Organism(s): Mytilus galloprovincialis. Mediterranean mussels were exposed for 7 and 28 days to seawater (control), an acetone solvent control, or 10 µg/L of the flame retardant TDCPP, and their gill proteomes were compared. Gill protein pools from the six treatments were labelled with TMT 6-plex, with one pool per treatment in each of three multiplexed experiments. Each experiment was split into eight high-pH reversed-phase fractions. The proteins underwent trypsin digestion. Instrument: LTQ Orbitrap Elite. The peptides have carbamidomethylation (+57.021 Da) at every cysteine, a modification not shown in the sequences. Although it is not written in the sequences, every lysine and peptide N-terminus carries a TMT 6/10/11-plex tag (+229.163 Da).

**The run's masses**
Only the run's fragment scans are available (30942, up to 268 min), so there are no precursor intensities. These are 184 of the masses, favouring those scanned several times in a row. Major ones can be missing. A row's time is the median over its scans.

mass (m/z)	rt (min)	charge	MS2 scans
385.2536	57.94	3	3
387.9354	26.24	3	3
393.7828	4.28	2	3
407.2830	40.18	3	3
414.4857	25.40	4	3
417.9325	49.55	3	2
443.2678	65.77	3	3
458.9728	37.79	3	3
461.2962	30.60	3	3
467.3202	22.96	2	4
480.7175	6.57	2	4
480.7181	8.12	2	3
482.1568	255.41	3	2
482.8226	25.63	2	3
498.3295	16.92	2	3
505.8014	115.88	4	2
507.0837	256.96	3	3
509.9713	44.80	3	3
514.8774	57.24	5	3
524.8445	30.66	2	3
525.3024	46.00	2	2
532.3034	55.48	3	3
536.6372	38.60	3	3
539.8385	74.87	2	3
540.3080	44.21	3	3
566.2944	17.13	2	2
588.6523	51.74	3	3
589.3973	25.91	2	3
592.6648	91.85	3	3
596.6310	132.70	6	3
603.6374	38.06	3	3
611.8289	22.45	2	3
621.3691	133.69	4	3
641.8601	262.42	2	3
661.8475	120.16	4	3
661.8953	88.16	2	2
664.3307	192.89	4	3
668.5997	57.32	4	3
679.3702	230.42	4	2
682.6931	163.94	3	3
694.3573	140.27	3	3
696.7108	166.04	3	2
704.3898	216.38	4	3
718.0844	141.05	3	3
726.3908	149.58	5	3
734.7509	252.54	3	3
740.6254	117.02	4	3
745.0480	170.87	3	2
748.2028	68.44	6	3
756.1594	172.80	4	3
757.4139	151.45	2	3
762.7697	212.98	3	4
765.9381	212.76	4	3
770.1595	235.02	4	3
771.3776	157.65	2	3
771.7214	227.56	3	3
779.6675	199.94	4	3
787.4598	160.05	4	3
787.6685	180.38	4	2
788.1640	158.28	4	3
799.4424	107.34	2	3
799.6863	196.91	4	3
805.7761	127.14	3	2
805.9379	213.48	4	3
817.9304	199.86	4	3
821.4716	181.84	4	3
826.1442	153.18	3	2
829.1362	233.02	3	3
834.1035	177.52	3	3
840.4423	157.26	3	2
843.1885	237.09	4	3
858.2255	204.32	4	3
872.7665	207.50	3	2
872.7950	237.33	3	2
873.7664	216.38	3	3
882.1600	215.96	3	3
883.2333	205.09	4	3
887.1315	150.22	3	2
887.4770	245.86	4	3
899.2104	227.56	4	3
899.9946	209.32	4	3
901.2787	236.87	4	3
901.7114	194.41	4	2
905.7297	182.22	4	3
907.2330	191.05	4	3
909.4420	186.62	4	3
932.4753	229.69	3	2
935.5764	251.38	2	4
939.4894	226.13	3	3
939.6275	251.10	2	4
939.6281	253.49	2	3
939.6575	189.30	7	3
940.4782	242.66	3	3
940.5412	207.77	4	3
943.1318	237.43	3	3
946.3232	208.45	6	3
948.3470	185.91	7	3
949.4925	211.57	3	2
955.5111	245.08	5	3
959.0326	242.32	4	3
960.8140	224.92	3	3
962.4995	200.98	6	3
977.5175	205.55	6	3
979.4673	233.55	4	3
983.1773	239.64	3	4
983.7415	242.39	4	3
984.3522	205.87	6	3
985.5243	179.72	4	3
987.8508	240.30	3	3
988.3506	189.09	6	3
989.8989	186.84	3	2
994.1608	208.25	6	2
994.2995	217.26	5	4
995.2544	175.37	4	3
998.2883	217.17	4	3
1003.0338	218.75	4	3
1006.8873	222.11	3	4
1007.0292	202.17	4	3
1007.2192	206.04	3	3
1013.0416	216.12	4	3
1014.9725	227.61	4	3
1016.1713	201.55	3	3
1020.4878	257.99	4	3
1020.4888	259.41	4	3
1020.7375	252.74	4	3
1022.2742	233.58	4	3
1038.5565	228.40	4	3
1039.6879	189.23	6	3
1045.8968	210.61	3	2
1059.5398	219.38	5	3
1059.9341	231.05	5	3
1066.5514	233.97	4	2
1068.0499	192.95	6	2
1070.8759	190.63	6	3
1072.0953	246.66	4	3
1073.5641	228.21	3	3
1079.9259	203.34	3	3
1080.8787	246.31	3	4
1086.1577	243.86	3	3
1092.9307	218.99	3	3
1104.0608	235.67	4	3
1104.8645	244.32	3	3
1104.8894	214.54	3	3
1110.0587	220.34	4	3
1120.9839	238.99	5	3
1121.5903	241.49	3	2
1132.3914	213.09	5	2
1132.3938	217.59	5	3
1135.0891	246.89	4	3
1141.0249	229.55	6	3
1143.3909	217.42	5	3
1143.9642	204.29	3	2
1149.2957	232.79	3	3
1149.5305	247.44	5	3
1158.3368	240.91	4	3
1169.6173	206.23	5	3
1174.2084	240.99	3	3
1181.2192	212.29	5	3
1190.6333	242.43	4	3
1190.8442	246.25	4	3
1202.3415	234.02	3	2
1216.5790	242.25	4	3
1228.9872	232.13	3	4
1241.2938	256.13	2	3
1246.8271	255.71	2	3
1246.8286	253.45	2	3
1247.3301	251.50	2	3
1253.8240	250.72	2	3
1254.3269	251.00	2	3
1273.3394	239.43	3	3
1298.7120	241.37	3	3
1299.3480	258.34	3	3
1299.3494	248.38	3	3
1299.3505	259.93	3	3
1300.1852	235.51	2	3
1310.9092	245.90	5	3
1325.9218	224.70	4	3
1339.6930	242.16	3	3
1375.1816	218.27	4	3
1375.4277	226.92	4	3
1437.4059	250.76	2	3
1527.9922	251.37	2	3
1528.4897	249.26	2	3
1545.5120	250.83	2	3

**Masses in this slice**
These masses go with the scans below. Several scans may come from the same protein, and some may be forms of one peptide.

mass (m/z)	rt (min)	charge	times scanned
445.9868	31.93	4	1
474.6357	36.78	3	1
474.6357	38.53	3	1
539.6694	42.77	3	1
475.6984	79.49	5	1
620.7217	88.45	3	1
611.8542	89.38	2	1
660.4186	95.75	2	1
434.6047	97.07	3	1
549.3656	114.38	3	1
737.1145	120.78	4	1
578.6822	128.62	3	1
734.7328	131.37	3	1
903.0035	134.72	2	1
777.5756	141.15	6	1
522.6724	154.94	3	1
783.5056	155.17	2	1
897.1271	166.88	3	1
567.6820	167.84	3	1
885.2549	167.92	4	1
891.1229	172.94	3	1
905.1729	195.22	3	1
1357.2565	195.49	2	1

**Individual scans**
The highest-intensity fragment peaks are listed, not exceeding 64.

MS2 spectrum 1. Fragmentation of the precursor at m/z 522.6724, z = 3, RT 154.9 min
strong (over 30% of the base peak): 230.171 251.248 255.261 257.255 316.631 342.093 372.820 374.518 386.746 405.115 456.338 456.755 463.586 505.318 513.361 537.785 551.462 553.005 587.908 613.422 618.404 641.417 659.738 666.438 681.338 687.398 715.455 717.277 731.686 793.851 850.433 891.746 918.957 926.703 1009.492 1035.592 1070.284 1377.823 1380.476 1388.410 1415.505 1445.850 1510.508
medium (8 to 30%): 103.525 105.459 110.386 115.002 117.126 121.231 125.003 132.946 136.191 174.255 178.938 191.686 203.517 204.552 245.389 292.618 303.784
Top candidate: LLGQIPPIEK
Confidence: high, 99%
Labelled peaks: 230.171 -> intact tag, 456.338 -> b2, 505.318 -> y2, 513.361 -> b3, 613.422 -> a4, 618.404 -> y3, 641.417 -> b4, 715.455 -> y4

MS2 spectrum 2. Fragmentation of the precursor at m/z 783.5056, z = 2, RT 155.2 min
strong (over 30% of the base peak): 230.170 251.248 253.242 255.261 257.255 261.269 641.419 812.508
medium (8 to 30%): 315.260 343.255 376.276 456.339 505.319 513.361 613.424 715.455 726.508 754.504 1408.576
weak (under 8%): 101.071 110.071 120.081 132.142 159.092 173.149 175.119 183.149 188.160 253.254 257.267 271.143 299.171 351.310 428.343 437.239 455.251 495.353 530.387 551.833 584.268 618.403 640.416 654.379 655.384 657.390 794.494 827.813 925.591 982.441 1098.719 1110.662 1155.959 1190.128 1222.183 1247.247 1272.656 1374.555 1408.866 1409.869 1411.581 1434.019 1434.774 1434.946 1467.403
Same neutral mass as scan 1, in a different charge state and at about the same time. The peaks in common include that scan's b2, b3, b4, y2, y3 and y4.
Top candidate: LLGQIPPIEK
Confidence: high, 99%
Labelled peaks: 101.071 -> immonium Q, 230.170 -> intact tag, 299.171 -> int LGQ, 315.260 -> a1, 343.255 -> b1, 376.276 -> y1, 428.343 -> a2, 437.239 -> int PPIE, 456.339 -> b2, 495.353 -> b3-18, 505.319 -> y2, 513.361 -> b3, 613.424 -> a4, 618.403 -> y3, 641.419 -> b4, 715.455 -> y4, 726.508 -> a5, 754.504 -> b5, 794.494 -> y5-18, 812.508 -> y5, 925.591 -> y6

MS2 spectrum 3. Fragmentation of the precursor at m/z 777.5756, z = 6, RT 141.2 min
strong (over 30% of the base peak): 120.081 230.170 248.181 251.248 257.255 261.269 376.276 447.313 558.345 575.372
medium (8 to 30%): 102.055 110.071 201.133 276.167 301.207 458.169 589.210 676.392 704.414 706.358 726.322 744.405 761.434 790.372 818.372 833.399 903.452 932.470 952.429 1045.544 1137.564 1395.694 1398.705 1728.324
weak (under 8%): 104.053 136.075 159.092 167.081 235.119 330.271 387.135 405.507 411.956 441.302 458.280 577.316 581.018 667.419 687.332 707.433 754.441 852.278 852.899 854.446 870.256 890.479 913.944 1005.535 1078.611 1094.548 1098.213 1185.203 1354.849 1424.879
Top candidate: unknown

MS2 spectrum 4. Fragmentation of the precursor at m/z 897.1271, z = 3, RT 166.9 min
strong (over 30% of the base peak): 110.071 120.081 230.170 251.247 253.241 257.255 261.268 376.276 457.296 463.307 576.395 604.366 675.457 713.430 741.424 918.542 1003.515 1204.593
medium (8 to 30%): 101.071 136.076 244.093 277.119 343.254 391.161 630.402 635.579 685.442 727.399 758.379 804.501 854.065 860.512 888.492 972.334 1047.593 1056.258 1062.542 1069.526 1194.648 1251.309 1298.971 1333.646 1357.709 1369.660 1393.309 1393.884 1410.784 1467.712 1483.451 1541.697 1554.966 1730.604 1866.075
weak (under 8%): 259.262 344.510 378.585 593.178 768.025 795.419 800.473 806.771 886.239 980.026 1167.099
Top candidate: INFHFDSNQYFENEVISK
Confidence: high, 99%
Labelled peaks: 101.071 -> immonium Q, 110.071 -> immonium H, 120.081 -> immonium F, 136.076 -> immonium Y, 230.170 -> intact tag, 244.093 -> int EN, 277.119 -> int FE, 343.254 -> b1, 376.276 -> y1, 391.161 -> int FEN, 457.296 -> b2, 463.307 -> y2, 576.395 -> y3, 604.366 -> b3, 675.457 -> y4, 713.430 -> a4, 741.424 -> b4, 804.501 -> y5, 888.492 -> b5, 918.542 -> y6, 1003.515 -> b6, 1047.593 -> y7, 1194.648 -> y8, 1204.593 -> b8, 1357.709 -> y9

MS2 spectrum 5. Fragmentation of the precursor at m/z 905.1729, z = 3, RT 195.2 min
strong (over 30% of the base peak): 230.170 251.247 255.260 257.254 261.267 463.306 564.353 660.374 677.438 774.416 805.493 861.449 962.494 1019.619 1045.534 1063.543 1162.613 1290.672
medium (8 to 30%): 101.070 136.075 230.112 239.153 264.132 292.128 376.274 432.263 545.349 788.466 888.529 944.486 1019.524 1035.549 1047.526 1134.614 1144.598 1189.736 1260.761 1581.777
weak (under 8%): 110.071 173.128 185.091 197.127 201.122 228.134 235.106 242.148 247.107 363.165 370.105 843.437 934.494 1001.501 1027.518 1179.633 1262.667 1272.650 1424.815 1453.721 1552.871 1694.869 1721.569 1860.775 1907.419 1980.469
Top candidate: TTLDNSTTVQYAGLITQLTSK
Confidence: high, 99%
Labelled peaks: 101.070 -> immonium Q, 136.075 -> immonium Y, 173.128 -> int TV-28, 201.122 -> int TV, 228.134 -> int VQ, 230.112 -> int TQ, 230.170 -> intact tag, 235.106 -> int YA, 242.148 -> int QL, 264.132 -> int QY-28, 292.128 -> int QY, 363.165 -> int QYA, 376.274 -> y1, 432.263 -> b2, 463.306 -> y2, 545.349 -> b3, 564.353 -> y3, 660.374 -> b4, 677.438 -> y4, 774.416 -> b5, 788.466 -> y5-17, 805.493 -> y5, 843.437 -> b6-18, 861.449 -> b6, 888.529 -> y6-18, 934.494 -> a7, 944.486 -> b7-18, 962.494 -> b7, 1019.619 -> y7, 1035.549 -> a8, 1045.534 -> b8-18, 1063.543 -> b8, 1134.614 -> a9, 1144.598 -> b9-18, 1162.613 -> b9, 1189.736 -> y9, 1260.761 -> y10, 1262.667 -> a10, 1272.650 -> b10-18, 1290.672 -> b10, 1453.721 -> b11, 1581.777 -> b13, 1694.869 -> b14

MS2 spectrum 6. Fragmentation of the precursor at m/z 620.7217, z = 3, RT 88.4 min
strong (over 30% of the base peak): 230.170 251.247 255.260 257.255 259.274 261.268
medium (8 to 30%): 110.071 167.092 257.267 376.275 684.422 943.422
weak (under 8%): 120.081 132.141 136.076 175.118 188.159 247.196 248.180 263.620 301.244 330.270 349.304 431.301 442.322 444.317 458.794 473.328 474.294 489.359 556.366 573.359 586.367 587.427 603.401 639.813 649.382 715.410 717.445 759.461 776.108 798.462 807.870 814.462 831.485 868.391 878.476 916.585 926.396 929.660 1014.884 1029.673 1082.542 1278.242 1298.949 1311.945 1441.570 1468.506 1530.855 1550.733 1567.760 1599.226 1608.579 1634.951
Top candidate: KLESINNNIK
Confidence: fairly high, 90%
Labelled peaks: 230.170 -> intact tag, 376.275 -> y1, 458.794 -> b4(2+), 489.359 -> y2, 587.427 -> b1, 603.401 -> y3, 717.445 -> y4, 814.462 -> y5-17, 831.485 -> y5, 916.585 -> b4, 1029.673 -> b5

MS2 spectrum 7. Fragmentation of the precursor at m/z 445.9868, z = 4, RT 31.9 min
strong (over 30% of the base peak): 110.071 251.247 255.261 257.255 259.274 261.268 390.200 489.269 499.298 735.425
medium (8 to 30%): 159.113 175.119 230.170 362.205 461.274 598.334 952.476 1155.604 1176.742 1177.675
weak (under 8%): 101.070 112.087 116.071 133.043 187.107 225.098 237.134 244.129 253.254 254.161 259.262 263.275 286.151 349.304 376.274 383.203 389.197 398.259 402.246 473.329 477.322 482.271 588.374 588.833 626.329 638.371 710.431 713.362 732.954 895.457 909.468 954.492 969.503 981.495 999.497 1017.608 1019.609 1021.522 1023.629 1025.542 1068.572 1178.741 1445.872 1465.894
Top candidate: CVHSVGCPRPVQR
Confidence: high, 99%
Labelled peaks: 101.070 -> immonium Q, 110.071 -> immonium H, 112.087 -> immonium R-17, 133.043 -> immonium C(cam), 159.113 -> int SV-28, 175.119 -> y1, 187.107 -> int SV, 225.098 -> int HS, 230.170 -> intact tag, 237.134 -> int VH, 244.129 -> int SVG, 254.161 -> int PR, 286.151 -> y2-17, 362.205 -> a1, 390.200 -> b1, 402.246 -> y3, 461.274 -> a2, 482.271 -> y4-17, 489.269 -> b2, 499.298 -> y4, 598.334 -> a3, 626.329 -> b3, 638.371 -> y5-17, 713.362 -> b4, 735.425 -> y6-17, 895.457 -> y7-17, 952.476 -> y8-17, 969.503 -> y8, 1068.572 -> y9, 1155.604 -> y10

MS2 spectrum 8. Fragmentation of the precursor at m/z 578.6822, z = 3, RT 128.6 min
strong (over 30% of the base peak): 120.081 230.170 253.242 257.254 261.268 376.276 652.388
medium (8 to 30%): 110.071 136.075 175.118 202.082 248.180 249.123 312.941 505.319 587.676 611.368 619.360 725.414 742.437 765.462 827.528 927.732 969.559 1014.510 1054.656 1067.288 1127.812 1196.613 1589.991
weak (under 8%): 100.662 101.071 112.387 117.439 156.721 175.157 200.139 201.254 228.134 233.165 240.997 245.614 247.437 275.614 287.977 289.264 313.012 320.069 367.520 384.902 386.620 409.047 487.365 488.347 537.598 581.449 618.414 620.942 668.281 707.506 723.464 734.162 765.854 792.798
Top candidate: RLENLNLFEK
Confidence: fairly high, 85%
Labelled peaks: 120.081 -> immonium F, 230.170 -> intact tag, 376.276 -> y1, 505.319 -> y2, 611.368 -> b3-17, 652.388 -> y3, 725.414 -> b4-17, 742.437 -> b4, 765.462 -> y4, 969.559 -> b6

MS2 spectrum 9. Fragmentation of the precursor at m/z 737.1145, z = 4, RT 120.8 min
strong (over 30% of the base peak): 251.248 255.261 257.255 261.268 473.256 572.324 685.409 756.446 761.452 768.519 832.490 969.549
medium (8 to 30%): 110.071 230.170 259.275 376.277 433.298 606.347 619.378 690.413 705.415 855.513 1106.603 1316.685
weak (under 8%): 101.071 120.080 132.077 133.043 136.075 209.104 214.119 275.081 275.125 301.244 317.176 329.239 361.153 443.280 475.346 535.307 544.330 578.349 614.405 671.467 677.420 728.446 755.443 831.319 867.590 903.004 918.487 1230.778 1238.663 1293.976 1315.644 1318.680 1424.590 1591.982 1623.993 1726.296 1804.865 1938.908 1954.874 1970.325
Top candidate: GADVLAVNCQGYCAMHHAAAWGK
Confidence: high, 99%
Labelled peaks: 101.071 -> immonium Q, 110.071 -> immonium H, 133.043 -> immonium C(cam), 136.075 -> immonium Y, 209.104 -> int HA, 214.119 -> int VN, 230.170 -> intact tag, 275.081 -> int NC, 275.125 -> int HH, 376.277 -> y1, 433.298 -> y2, 473.256 -> b3, 544.330 -> a4, 572.324 -> b4, 619.378 -> y3, 685.409 -> b5, 690.413 -> y4, 728.446 -> a6, 756.446 -> b6, 761.452 -> y5, 832.490 -> y6, 855.513 -> b7, 969.549 -> b8, 1106.603 -> y8

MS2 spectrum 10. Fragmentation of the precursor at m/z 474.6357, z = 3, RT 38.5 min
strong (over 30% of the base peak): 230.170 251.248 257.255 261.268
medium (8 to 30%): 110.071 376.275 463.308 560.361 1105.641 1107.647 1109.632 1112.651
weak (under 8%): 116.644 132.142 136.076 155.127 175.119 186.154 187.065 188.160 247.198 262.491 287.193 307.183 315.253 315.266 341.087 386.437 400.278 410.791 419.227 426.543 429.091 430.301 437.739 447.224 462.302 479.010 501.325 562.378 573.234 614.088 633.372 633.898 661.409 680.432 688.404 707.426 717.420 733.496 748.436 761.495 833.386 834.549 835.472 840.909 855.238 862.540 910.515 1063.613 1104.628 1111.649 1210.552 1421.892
Top candidate: KSSTPSK
Confidence: fairly high, 90%
Labelled peaks: 230.170 -> intact tag, 376.275 -> y1, 463.308 -> y2, 560.361 -> y3, 661.409 -> y4, 733.496 -> a3, 748.436 -> y5, 761.495 -> b3, 834.549 -> a4, 835.472 -> y6, 862.540 -> b4, 1421.892 -> prec

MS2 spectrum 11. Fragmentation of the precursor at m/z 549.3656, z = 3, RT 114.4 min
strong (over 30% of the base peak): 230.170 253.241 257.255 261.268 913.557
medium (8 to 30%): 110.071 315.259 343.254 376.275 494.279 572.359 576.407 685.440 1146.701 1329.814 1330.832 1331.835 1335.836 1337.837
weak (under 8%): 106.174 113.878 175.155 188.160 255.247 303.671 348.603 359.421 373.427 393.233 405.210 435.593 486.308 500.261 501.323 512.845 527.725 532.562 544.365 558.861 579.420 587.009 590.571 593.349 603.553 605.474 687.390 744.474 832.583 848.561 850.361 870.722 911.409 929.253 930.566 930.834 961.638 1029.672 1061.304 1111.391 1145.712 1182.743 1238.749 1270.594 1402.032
Top candidate: ITGALLDKK
Confidence: fairly high, 90%
Labelled peaks: 230.170 -> intact tag, 315.259 -> a1, 343.254 -> b1, 376.275 -> y1, 501.323 -> b3, 544.365 -> a4, 572.359 -> b4, 685.440 -> b5, 848.561 -> y3, 913.557 -> b7, 961.638 -> y4

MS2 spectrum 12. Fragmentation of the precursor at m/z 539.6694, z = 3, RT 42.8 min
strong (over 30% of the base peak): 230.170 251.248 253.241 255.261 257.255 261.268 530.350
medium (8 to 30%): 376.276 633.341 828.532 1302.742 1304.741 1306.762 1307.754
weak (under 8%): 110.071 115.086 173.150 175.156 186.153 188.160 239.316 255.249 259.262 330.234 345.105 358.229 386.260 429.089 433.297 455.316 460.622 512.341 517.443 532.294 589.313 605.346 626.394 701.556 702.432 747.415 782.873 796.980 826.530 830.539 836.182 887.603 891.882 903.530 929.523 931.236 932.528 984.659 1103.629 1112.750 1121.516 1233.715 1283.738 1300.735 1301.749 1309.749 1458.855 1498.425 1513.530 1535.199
Top candidate: QSSTPKPGK
Confidence: fairly high, 90%
Labelled peaks: 230.170 -> intact tag, 330.234 -> a1, 358.229 -> b1, 376.276 -> y1, 433.297 -> y2, 512.341 -> y3-18, 530.350 -> y3, 532.294 -> b3, 605.346 -> a4, 633.341 -> b4, 887.603 -> y4, 984.659 -> y5

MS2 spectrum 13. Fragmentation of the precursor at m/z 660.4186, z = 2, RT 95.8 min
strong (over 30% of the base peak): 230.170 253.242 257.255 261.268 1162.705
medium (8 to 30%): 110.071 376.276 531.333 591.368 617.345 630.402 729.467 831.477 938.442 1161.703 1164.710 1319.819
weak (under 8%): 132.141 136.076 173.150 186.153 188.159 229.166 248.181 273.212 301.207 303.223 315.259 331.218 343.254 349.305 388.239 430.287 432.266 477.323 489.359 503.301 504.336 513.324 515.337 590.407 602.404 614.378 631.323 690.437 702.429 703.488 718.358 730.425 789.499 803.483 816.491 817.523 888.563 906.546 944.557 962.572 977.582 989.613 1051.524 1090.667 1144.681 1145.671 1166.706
Top candidate: TTANLTLK
Confidence: fairly high, 90%
Labelled peaks: 230.170 -> intact tag, 303.223 -> a1, 331.218 -> b1, 376.276 -> y1, 432.266 -> b2, 489.359 -> y2, 503.301 -> b3, 590.407 -> y3, 617.345 -> b4, 702.429 -> a5, 703.488 -> y4, 730.425 -> b5, 803.483 -> a6, 817.523 -> y5, 831.477 -> b6, 888.563 -> y6, 944.557 -> b7, 989.613 -> y7, 1319.819 -> prec

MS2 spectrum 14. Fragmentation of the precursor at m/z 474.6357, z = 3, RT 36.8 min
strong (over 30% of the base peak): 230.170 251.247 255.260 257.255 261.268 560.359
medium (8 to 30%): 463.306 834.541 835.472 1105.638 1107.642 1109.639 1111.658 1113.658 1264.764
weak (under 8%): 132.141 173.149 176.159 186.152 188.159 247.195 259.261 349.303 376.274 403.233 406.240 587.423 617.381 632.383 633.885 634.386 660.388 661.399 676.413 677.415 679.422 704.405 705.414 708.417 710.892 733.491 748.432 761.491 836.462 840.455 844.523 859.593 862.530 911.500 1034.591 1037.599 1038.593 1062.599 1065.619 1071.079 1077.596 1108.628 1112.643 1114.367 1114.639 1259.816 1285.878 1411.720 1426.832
The same precursor as scan 10, but 2 min earlier. Shared peaks include that scan's b3, b4, y1, y2, y3, y4, y5 and y6.
Top candidate: KSSTPSK
Confidence: fairly high, 90%
Labelled peaks: 230.170 -> intact tag, 376.274 -> y1, 463.306 -> y2, 560.359 -> y3, 587.423 -> b1, 661.399 -> y4, 733.491 -> a3, 748.432 -> y5, 761.491 -> b3, 834.541 -> a4, 835.472 -> y6, 844.523 -> b4-18, 862.530 -> b4

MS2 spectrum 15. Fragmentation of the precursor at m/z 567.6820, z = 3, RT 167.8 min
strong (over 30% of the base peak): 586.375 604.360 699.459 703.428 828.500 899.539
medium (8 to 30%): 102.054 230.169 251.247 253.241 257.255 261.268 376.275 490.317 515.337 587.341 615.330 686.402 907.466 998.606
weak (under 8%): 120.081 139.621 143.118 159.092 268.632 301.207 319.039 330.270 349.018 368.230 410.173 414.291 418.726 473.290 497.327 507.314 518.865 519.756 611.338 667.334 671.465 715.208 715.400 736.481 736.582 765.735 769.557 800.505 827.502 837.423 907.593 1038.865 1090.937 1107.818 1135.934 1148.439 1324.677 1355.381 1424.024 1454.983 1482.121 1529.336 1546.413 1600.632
Top candidate: ALTALEAVVNNK
Confidence: high, 99%
Labelled peaks: 102.054 -> immonium E, 230.169 -> intact tag, 301.207 -> b1, 376.275 -> y1, 414.291 -> b2, 473.290 -> y2-17, 490.317 -> y2, 497.327 -> b3-18, 515.337 -> b3, 586.375 -> b4, 604.360 -> y3, 671.465 -> a5, 686.402 -> y4-17, 699.459 -> b5, 703.428 -> y4, 800.505 -> a6, 828.500 -> b6, 899.539 -> b7, 998.606 -> b8

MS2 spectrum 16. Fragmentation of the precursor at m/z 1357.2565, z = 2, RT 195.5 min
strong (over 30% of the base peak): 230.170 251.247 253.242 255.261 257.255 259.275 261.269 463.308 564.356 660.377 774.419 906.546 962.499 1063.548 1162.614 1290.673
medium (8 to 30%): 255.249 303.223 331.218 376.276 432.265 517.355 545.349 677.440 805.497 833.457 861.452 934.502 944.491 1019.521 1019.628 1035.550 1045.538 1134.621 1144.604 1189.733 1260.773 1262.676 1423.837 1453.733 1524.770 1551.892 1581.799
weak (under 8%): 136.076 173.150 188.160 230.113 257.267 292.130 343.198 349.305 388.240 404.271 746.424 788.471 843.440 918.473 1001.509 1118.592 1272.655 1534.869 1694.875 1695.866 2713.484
The same neutral mass as scan 5, at another charge and at about the same time. Shared peaks include scan 5's y1, y2, y3, y4, y5, y7, y9 and y10.
Top candidate: TTLDNSTTVQYAGLITQLTSK
Confidence: high, 99%
Labelled peaks: 136.076 -> immonium Y, 230.113 -> int TQ, 230.170 -> intact tag, 292.130 -> int QY, 303.223 -> a1, 331.218 -> b1, 343.198 -> int ITQ, 376.276 -> y1, 404.271 -> a2, 432.265 -> b2, 463.308 -> y2, 517.355 -> a3, 545.349 -> b3, 564.356 -> y3, 660.377 -> b4, 677.440 -> y4, 746.424 -> a5, 774.419 -> b5, 788.471 -> y5-17, 805.497 -> y5, 833.457 -> a6, 843.440 -> b6-18, 861.452 -> b6, 906.546 -> y6, 934.502 -> a7, 944.491 -> b7-18, 962.499 -> b7, 1019.628 -> y7, 1035.550 -> a8, 1045.538 -> b8-18, 1063.548 -> b8, 1134.621 -> a9, 1144.604 -> b9-18, 1162.614 -> b9, 1189.733 -> y9, 1260.773 -> y10, 1262.676 -> a10, 1272.655 -> b10-18, 1290.673 -> b10, 1423.837 -> y11, 1453.733 -> b11, 1524.770 -> b12, 1534.869 -> y12-17, 1551.892 -> y12, 1581.799 -> b13, 1694.875 -> b14, 1695.866 -> b14 iso1

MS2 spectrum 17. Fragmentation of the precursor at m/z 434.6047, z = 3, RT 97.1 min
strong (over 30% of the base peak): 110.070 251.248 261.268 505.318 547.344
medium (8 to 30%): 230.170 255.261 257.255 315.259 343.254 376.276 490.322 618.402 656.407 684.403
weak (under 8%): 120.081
Top candidate: LFGHIEK
Confidence: high, 99%
Labelled peaks: 110.070 -> immonium H, 120.081 -> immonium F, 230.170 -> intact tag, 315.259 -> a1, 343.254 -> b1, 376.276 -> y1, 490.322 -> b2, 505.318 -> y2, 547.344 -> b3, 618.402 -> y3, 656.407 -> a4, 684.403 -> b4

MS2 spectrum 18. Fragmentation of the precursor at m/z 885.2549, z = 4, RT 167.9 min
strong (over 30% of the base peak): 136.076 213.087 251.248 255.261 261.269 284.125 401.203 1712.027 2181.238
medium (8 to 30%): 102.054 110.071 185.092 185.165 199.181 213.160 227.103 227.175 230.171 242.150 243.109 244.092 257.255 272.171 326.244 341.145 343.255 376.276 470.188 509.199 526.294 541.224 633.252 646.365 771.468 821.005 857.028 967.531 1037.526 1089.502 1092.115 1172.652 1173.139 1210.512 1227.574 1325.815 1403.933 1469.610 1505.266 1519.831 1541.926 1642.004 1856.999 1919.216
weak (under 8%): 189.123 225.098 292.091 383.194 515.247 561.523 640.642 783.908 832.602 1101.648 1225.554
Top candidate: SKKHEIMVAPENEYLLIVIQNPDAV
Confidence: fairly high, 90%
Labelled peaks: 102.054 -> immonium E, 110.071 -> immonium H, 136.076 -> immonium Y, 189.123 -> y2, 230.171 -> intact tag, 284.125 -> int PDA, 326.244 -> int LIV, 341.145 -> int PEN, 383.194 -> y4-18, 401.203 -> y4, 470.188 -> int PENE, 515.247 -> y5, 633.252 -> int PENEY, 771.468 -> b7(2+), 821.005 -> b8(2+), 1172.652 -> b14(2+), 1541.926 -> b7, 1712.027 -> b9, 2181.238 -> b13

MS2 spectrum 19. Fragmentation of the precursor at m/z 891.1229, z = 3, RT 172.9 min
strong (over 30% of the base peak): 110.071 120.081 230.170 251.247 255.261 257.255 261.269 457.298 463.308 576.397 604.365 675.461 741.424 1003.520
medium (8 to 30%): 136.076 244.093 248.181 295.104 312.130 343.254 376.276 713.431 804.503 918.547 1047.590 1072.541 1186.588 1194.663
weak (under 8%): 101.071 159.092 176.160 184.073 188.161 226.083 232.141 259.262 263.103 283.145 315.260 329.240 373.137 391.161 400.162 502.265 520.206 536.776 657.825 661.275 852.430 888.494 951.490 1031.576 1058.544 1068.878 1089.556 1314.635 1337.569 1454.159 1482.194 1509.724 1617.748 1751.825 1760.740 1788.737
Compared with scan 4, the neutral mass is about 18.01 Da lighter. Shared peaks include that scan's y1, y2, y3, y4, y5, y6, y7 and y8. Moved by the same mass: that scan's b8 to 1186.588.
Top candidate: INFHFDS(-h2o)NQYFENEVISK
Confidence: fairly high, 90%
Labelled peaks: 101.071 -> immonium Q, 110.071 -> immonium H, 120.081 -> immonium F, 136.076 -> immonium Y, 184.073 -> int S(-h2o)N, 226.083 -> int EN-18, 230.170 -> intact tag, 244.093 -> int EN, 263.103 -> int FD, 312.130 -> int S(-h2o)NQ, 315.260 -> a1, 343.254 -> b1, 373.137 -> int ENE, 376.276 -> y1, 391.161 -> int FEN, 400.162 -> int HFD, 457.298 -> b2, 463.308 -> y2, 502.265 -> b6(2+), 520.206 -> int FENE, 536.776 -> b7(2+), 576.397 -> y3, 604.365 -> b3, 657.825 -> b9(2+), 675.461 -> y4, 713.431 -> a4, 741.424 -> b4, 804.503 -> y5, 888.494 -> b5, 918.547 -> y6, 1003.520 -> b6, 1047.590 -> y7, 1072.541 -> b7, 1186.588 -> b8, 1194.663 -> y8, 1314.635 -> b9

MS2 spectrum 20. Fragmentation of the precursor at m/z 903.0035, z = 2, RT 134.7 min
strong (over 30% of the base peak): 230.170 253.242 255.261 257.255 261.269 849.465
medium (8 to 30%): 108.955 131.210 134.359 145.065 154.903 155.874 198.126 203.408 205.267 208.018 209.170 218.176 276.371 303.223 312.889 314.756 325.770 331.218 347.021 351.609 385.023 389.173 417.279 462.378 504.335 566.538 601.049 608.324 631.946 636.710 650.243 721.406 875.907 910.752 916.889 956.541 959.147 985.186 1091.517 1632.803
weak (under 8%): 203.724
Top candidate: TYNLQYAAFQK
Confidence: high, 99%
Labelled peaks: 230.170 -> intact tag, 303.223 -> a1, 331.218 -> b1, 504.335 -> y2, 608.324 -> b3, 721.406 -> b4, 849.465 -> b5, 956.541 -> y6

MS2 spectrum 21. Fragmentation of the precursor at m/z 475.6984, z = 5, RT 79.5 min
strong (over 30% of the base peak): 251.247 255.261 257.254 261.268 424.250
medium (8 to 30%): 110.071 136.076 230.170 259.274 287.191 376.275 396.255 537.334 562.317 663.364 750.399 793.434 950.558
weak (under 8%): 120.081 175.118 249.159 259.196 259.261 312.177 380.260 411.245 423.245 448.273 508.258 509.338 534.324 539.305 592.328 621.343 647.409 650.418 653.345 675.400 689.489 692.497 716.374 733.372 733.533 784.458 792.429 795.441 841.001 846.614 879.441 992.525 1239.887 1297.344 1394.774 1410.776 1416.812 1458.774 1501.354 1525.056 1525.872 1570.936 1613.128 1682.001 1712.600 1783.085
Top candidate: GHILYNKEDIKK
Confidence: high, 99%
Labelled peaks: 110.071 -> immonium H, 136.076 -> immonium Y, 230.170 -> intact tag, 259.196 -> a1, 287.191 -> b1, 376.275 -> y1, 396.255 -> a2, 424.250 -> b2, 509.338 -> a3, 537.334 -> b3, 650.418 -> b4, 716.374 -> int NKED, 733.533 -> y2, 846.614 -> y3

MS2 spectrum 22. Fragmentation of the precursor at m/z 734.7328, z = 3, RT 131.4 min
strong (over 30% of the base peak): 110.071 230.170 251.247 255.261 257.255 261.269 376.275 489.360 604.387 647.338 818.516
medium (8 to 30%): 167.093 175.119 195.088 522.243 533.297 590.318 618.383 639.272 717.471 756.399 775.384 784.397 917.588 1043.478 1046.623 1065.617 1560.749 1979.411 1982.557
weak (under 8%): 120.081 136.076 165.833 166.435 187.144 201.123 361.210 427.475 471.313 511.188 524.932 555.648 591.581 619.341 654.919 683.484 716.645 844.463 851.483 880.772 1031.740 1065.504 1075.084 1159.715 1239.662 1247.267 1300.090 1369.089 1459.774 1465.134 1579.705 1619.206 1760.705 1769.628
Top candidate: MTAGGHGSDIEVTLDLK
Confidence: high, 99%
Labelled peaks: 110.071 -> immonium H, 167.093 -> int GH-28, 195.088 -> int GH, 201.123 -> int VT, 230.170 -> intact tag, 361.210 -> b1, 376.275 -> y1, 489.360 -> y2, 522.243 -> b9(2+), 533.297 -> b3, 590.318 -> b4, 604.387 -> y3, 619.341 -> a5, 647.338 -> b5, 717.471 -> y4, 756.399 -> a6, 784.397 -> b6, 818.516 -> y5, 917.588 -> y6, 1043.478 -> b9, 1046.623 -> y7, 1159.715 -> y8

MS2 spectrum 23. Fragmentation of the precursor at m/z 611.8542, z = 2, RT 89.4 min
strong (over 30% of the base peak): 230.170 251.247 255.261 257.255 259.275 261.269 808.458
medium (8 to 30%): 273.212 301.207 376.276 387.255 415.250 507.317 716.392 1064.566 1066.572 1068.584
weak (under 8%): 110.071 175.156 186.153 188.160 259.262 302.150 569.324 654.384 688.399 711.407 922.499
Top candidate: ANPGFMK
Confidence: high, 99%
Labelled peaks: 230.170 -> intact tag, 273.212 -> a1, 301.207 -> b1, 302.150 -> int PGF, 376.276 -> y1, 387.255 -> a2, 415.250 -> b2, 507.317 -> y2, 569.324 -> b4, 654.384 -> y3, 688.399 -> a5, 711.407 -> y4, 716.392 -> b5, 808.458 -> y5, 922.499 -> y6

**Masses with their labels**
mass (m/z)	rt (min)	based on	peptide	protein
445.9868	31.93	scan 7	CVHSVGCPRPVQR	Phosphoenolpyruvate carboxykinase (G5D8W7)
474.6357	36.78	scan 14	KSSTPSK	Template-activating factor I (A0A8B6HGW7)
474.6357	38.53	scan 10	KSSTPSK	Template-activating factor I (A0A8B6HGW7)
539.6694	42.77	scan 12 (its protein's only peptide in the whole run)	QSSTPKPGK	CAP-Gly domain-containing protein (A0A8B6E8G8) (rests on one peptide)
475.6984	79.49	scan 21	GHILYNKEDIKK	p24 family protein delta-1 (A0A8B6EG22)
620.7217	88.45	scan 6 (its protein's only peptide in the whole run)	KLESINNNIK	Uncharacterized protein (A0A8B6EUB3) (rests on one peptide)
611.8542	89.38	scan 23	ANPGFMK	Uncharacterized protein (A0A8B6EPN5)
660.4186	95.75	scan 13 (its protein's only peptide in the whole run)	TTANLTLK	Ig-like domain-containing protein (A0A8B6D9M4) (rests on one peptide)
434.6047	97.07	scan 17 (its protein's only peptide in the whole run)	LFGHIEK	Protein FAM81A (A0A8B6EMS2) (rests on one peptide)
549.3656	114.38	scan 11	ITGALLDKK	Phosphohistidine phosphatase (A0A8B6FX39)
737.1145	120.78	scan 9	GADVLAVNCQGYCAMHHAAAWGK	Ankyrin repeat domain-containing protein 45 (A0A8B6HC94)
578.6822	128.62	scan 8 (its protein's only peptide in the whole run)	RLENLNLFEK	Poly [ADP-ribose] polymerase (A0A8B6GAN7) (rests on one peptide)
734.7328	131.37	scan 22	MTAGGHGSDIEVTLDLK	p24 family protein delta-1 (A0A8B6EG22)
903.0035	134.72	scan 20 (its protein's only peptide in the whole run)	TYNLQYAAFQK	Lysosome-associated membrane glycoprotein 5 (A0A8B6HCL9) (rests on one peptide)
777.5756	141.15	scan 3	unassigned	-
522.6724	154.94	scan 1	LLGQIPPIEK	Dynein axonemal light chain 1 (A0A8B6GI86)
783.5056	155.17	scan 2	LLGQIPPIEK	Dynein axonemal light chain 1 (A0A8B6GI86)
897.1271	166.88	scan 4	INFHFDSNQYFENEVISK	Template-activating factor I (A0A8B6HGW7)
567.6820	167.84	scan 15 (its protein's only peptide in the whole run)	ALTALEAVVNNK	cysteine--tRNA ligase (A0A8B6F3Y2) (rests on one peptide)
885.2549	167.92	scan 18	SKKHEIMVAPENEYLLIVIQNPDAV	Dynein light chain roadblock (A0A8B6BRC4)
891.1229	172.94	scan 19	INFHFDS(-h2o)NQYFENEVISK	Template-activating factor I (A0A8B6HGW7)
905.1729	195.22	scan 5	TTLDNSTTVQYAGLITQLTSK	Dynein light chain roadblock (A0A8B6BRC4)
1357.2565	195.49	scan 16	TTLDNSTTVQYAGLITQLTSK	Dynein light chain roadblock (A0A8B6BRC4)

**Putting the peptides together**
- Scans 4, 10, 14 and 19: 2 peptides of Template-activating factor I (MGAL_10B048940, A0A8B6HGW7). These scans cover residues 146-163 and 191-197 of its 292 residues.
- Scans 5, 16 and 18: 2 peptides of Dynein light chain roadblock (MGAL_10B074721, A0A8B6BRC4). These scans cover residues 32-52 and 73-97 of its 97 residues.
- Scans 21 and 22: 2 peptides of p24 family protein delta-1 (MGAL_10B083704, A0A8B6EG22). These scans cover residues 66-77 and 98-114 of its 206 residues.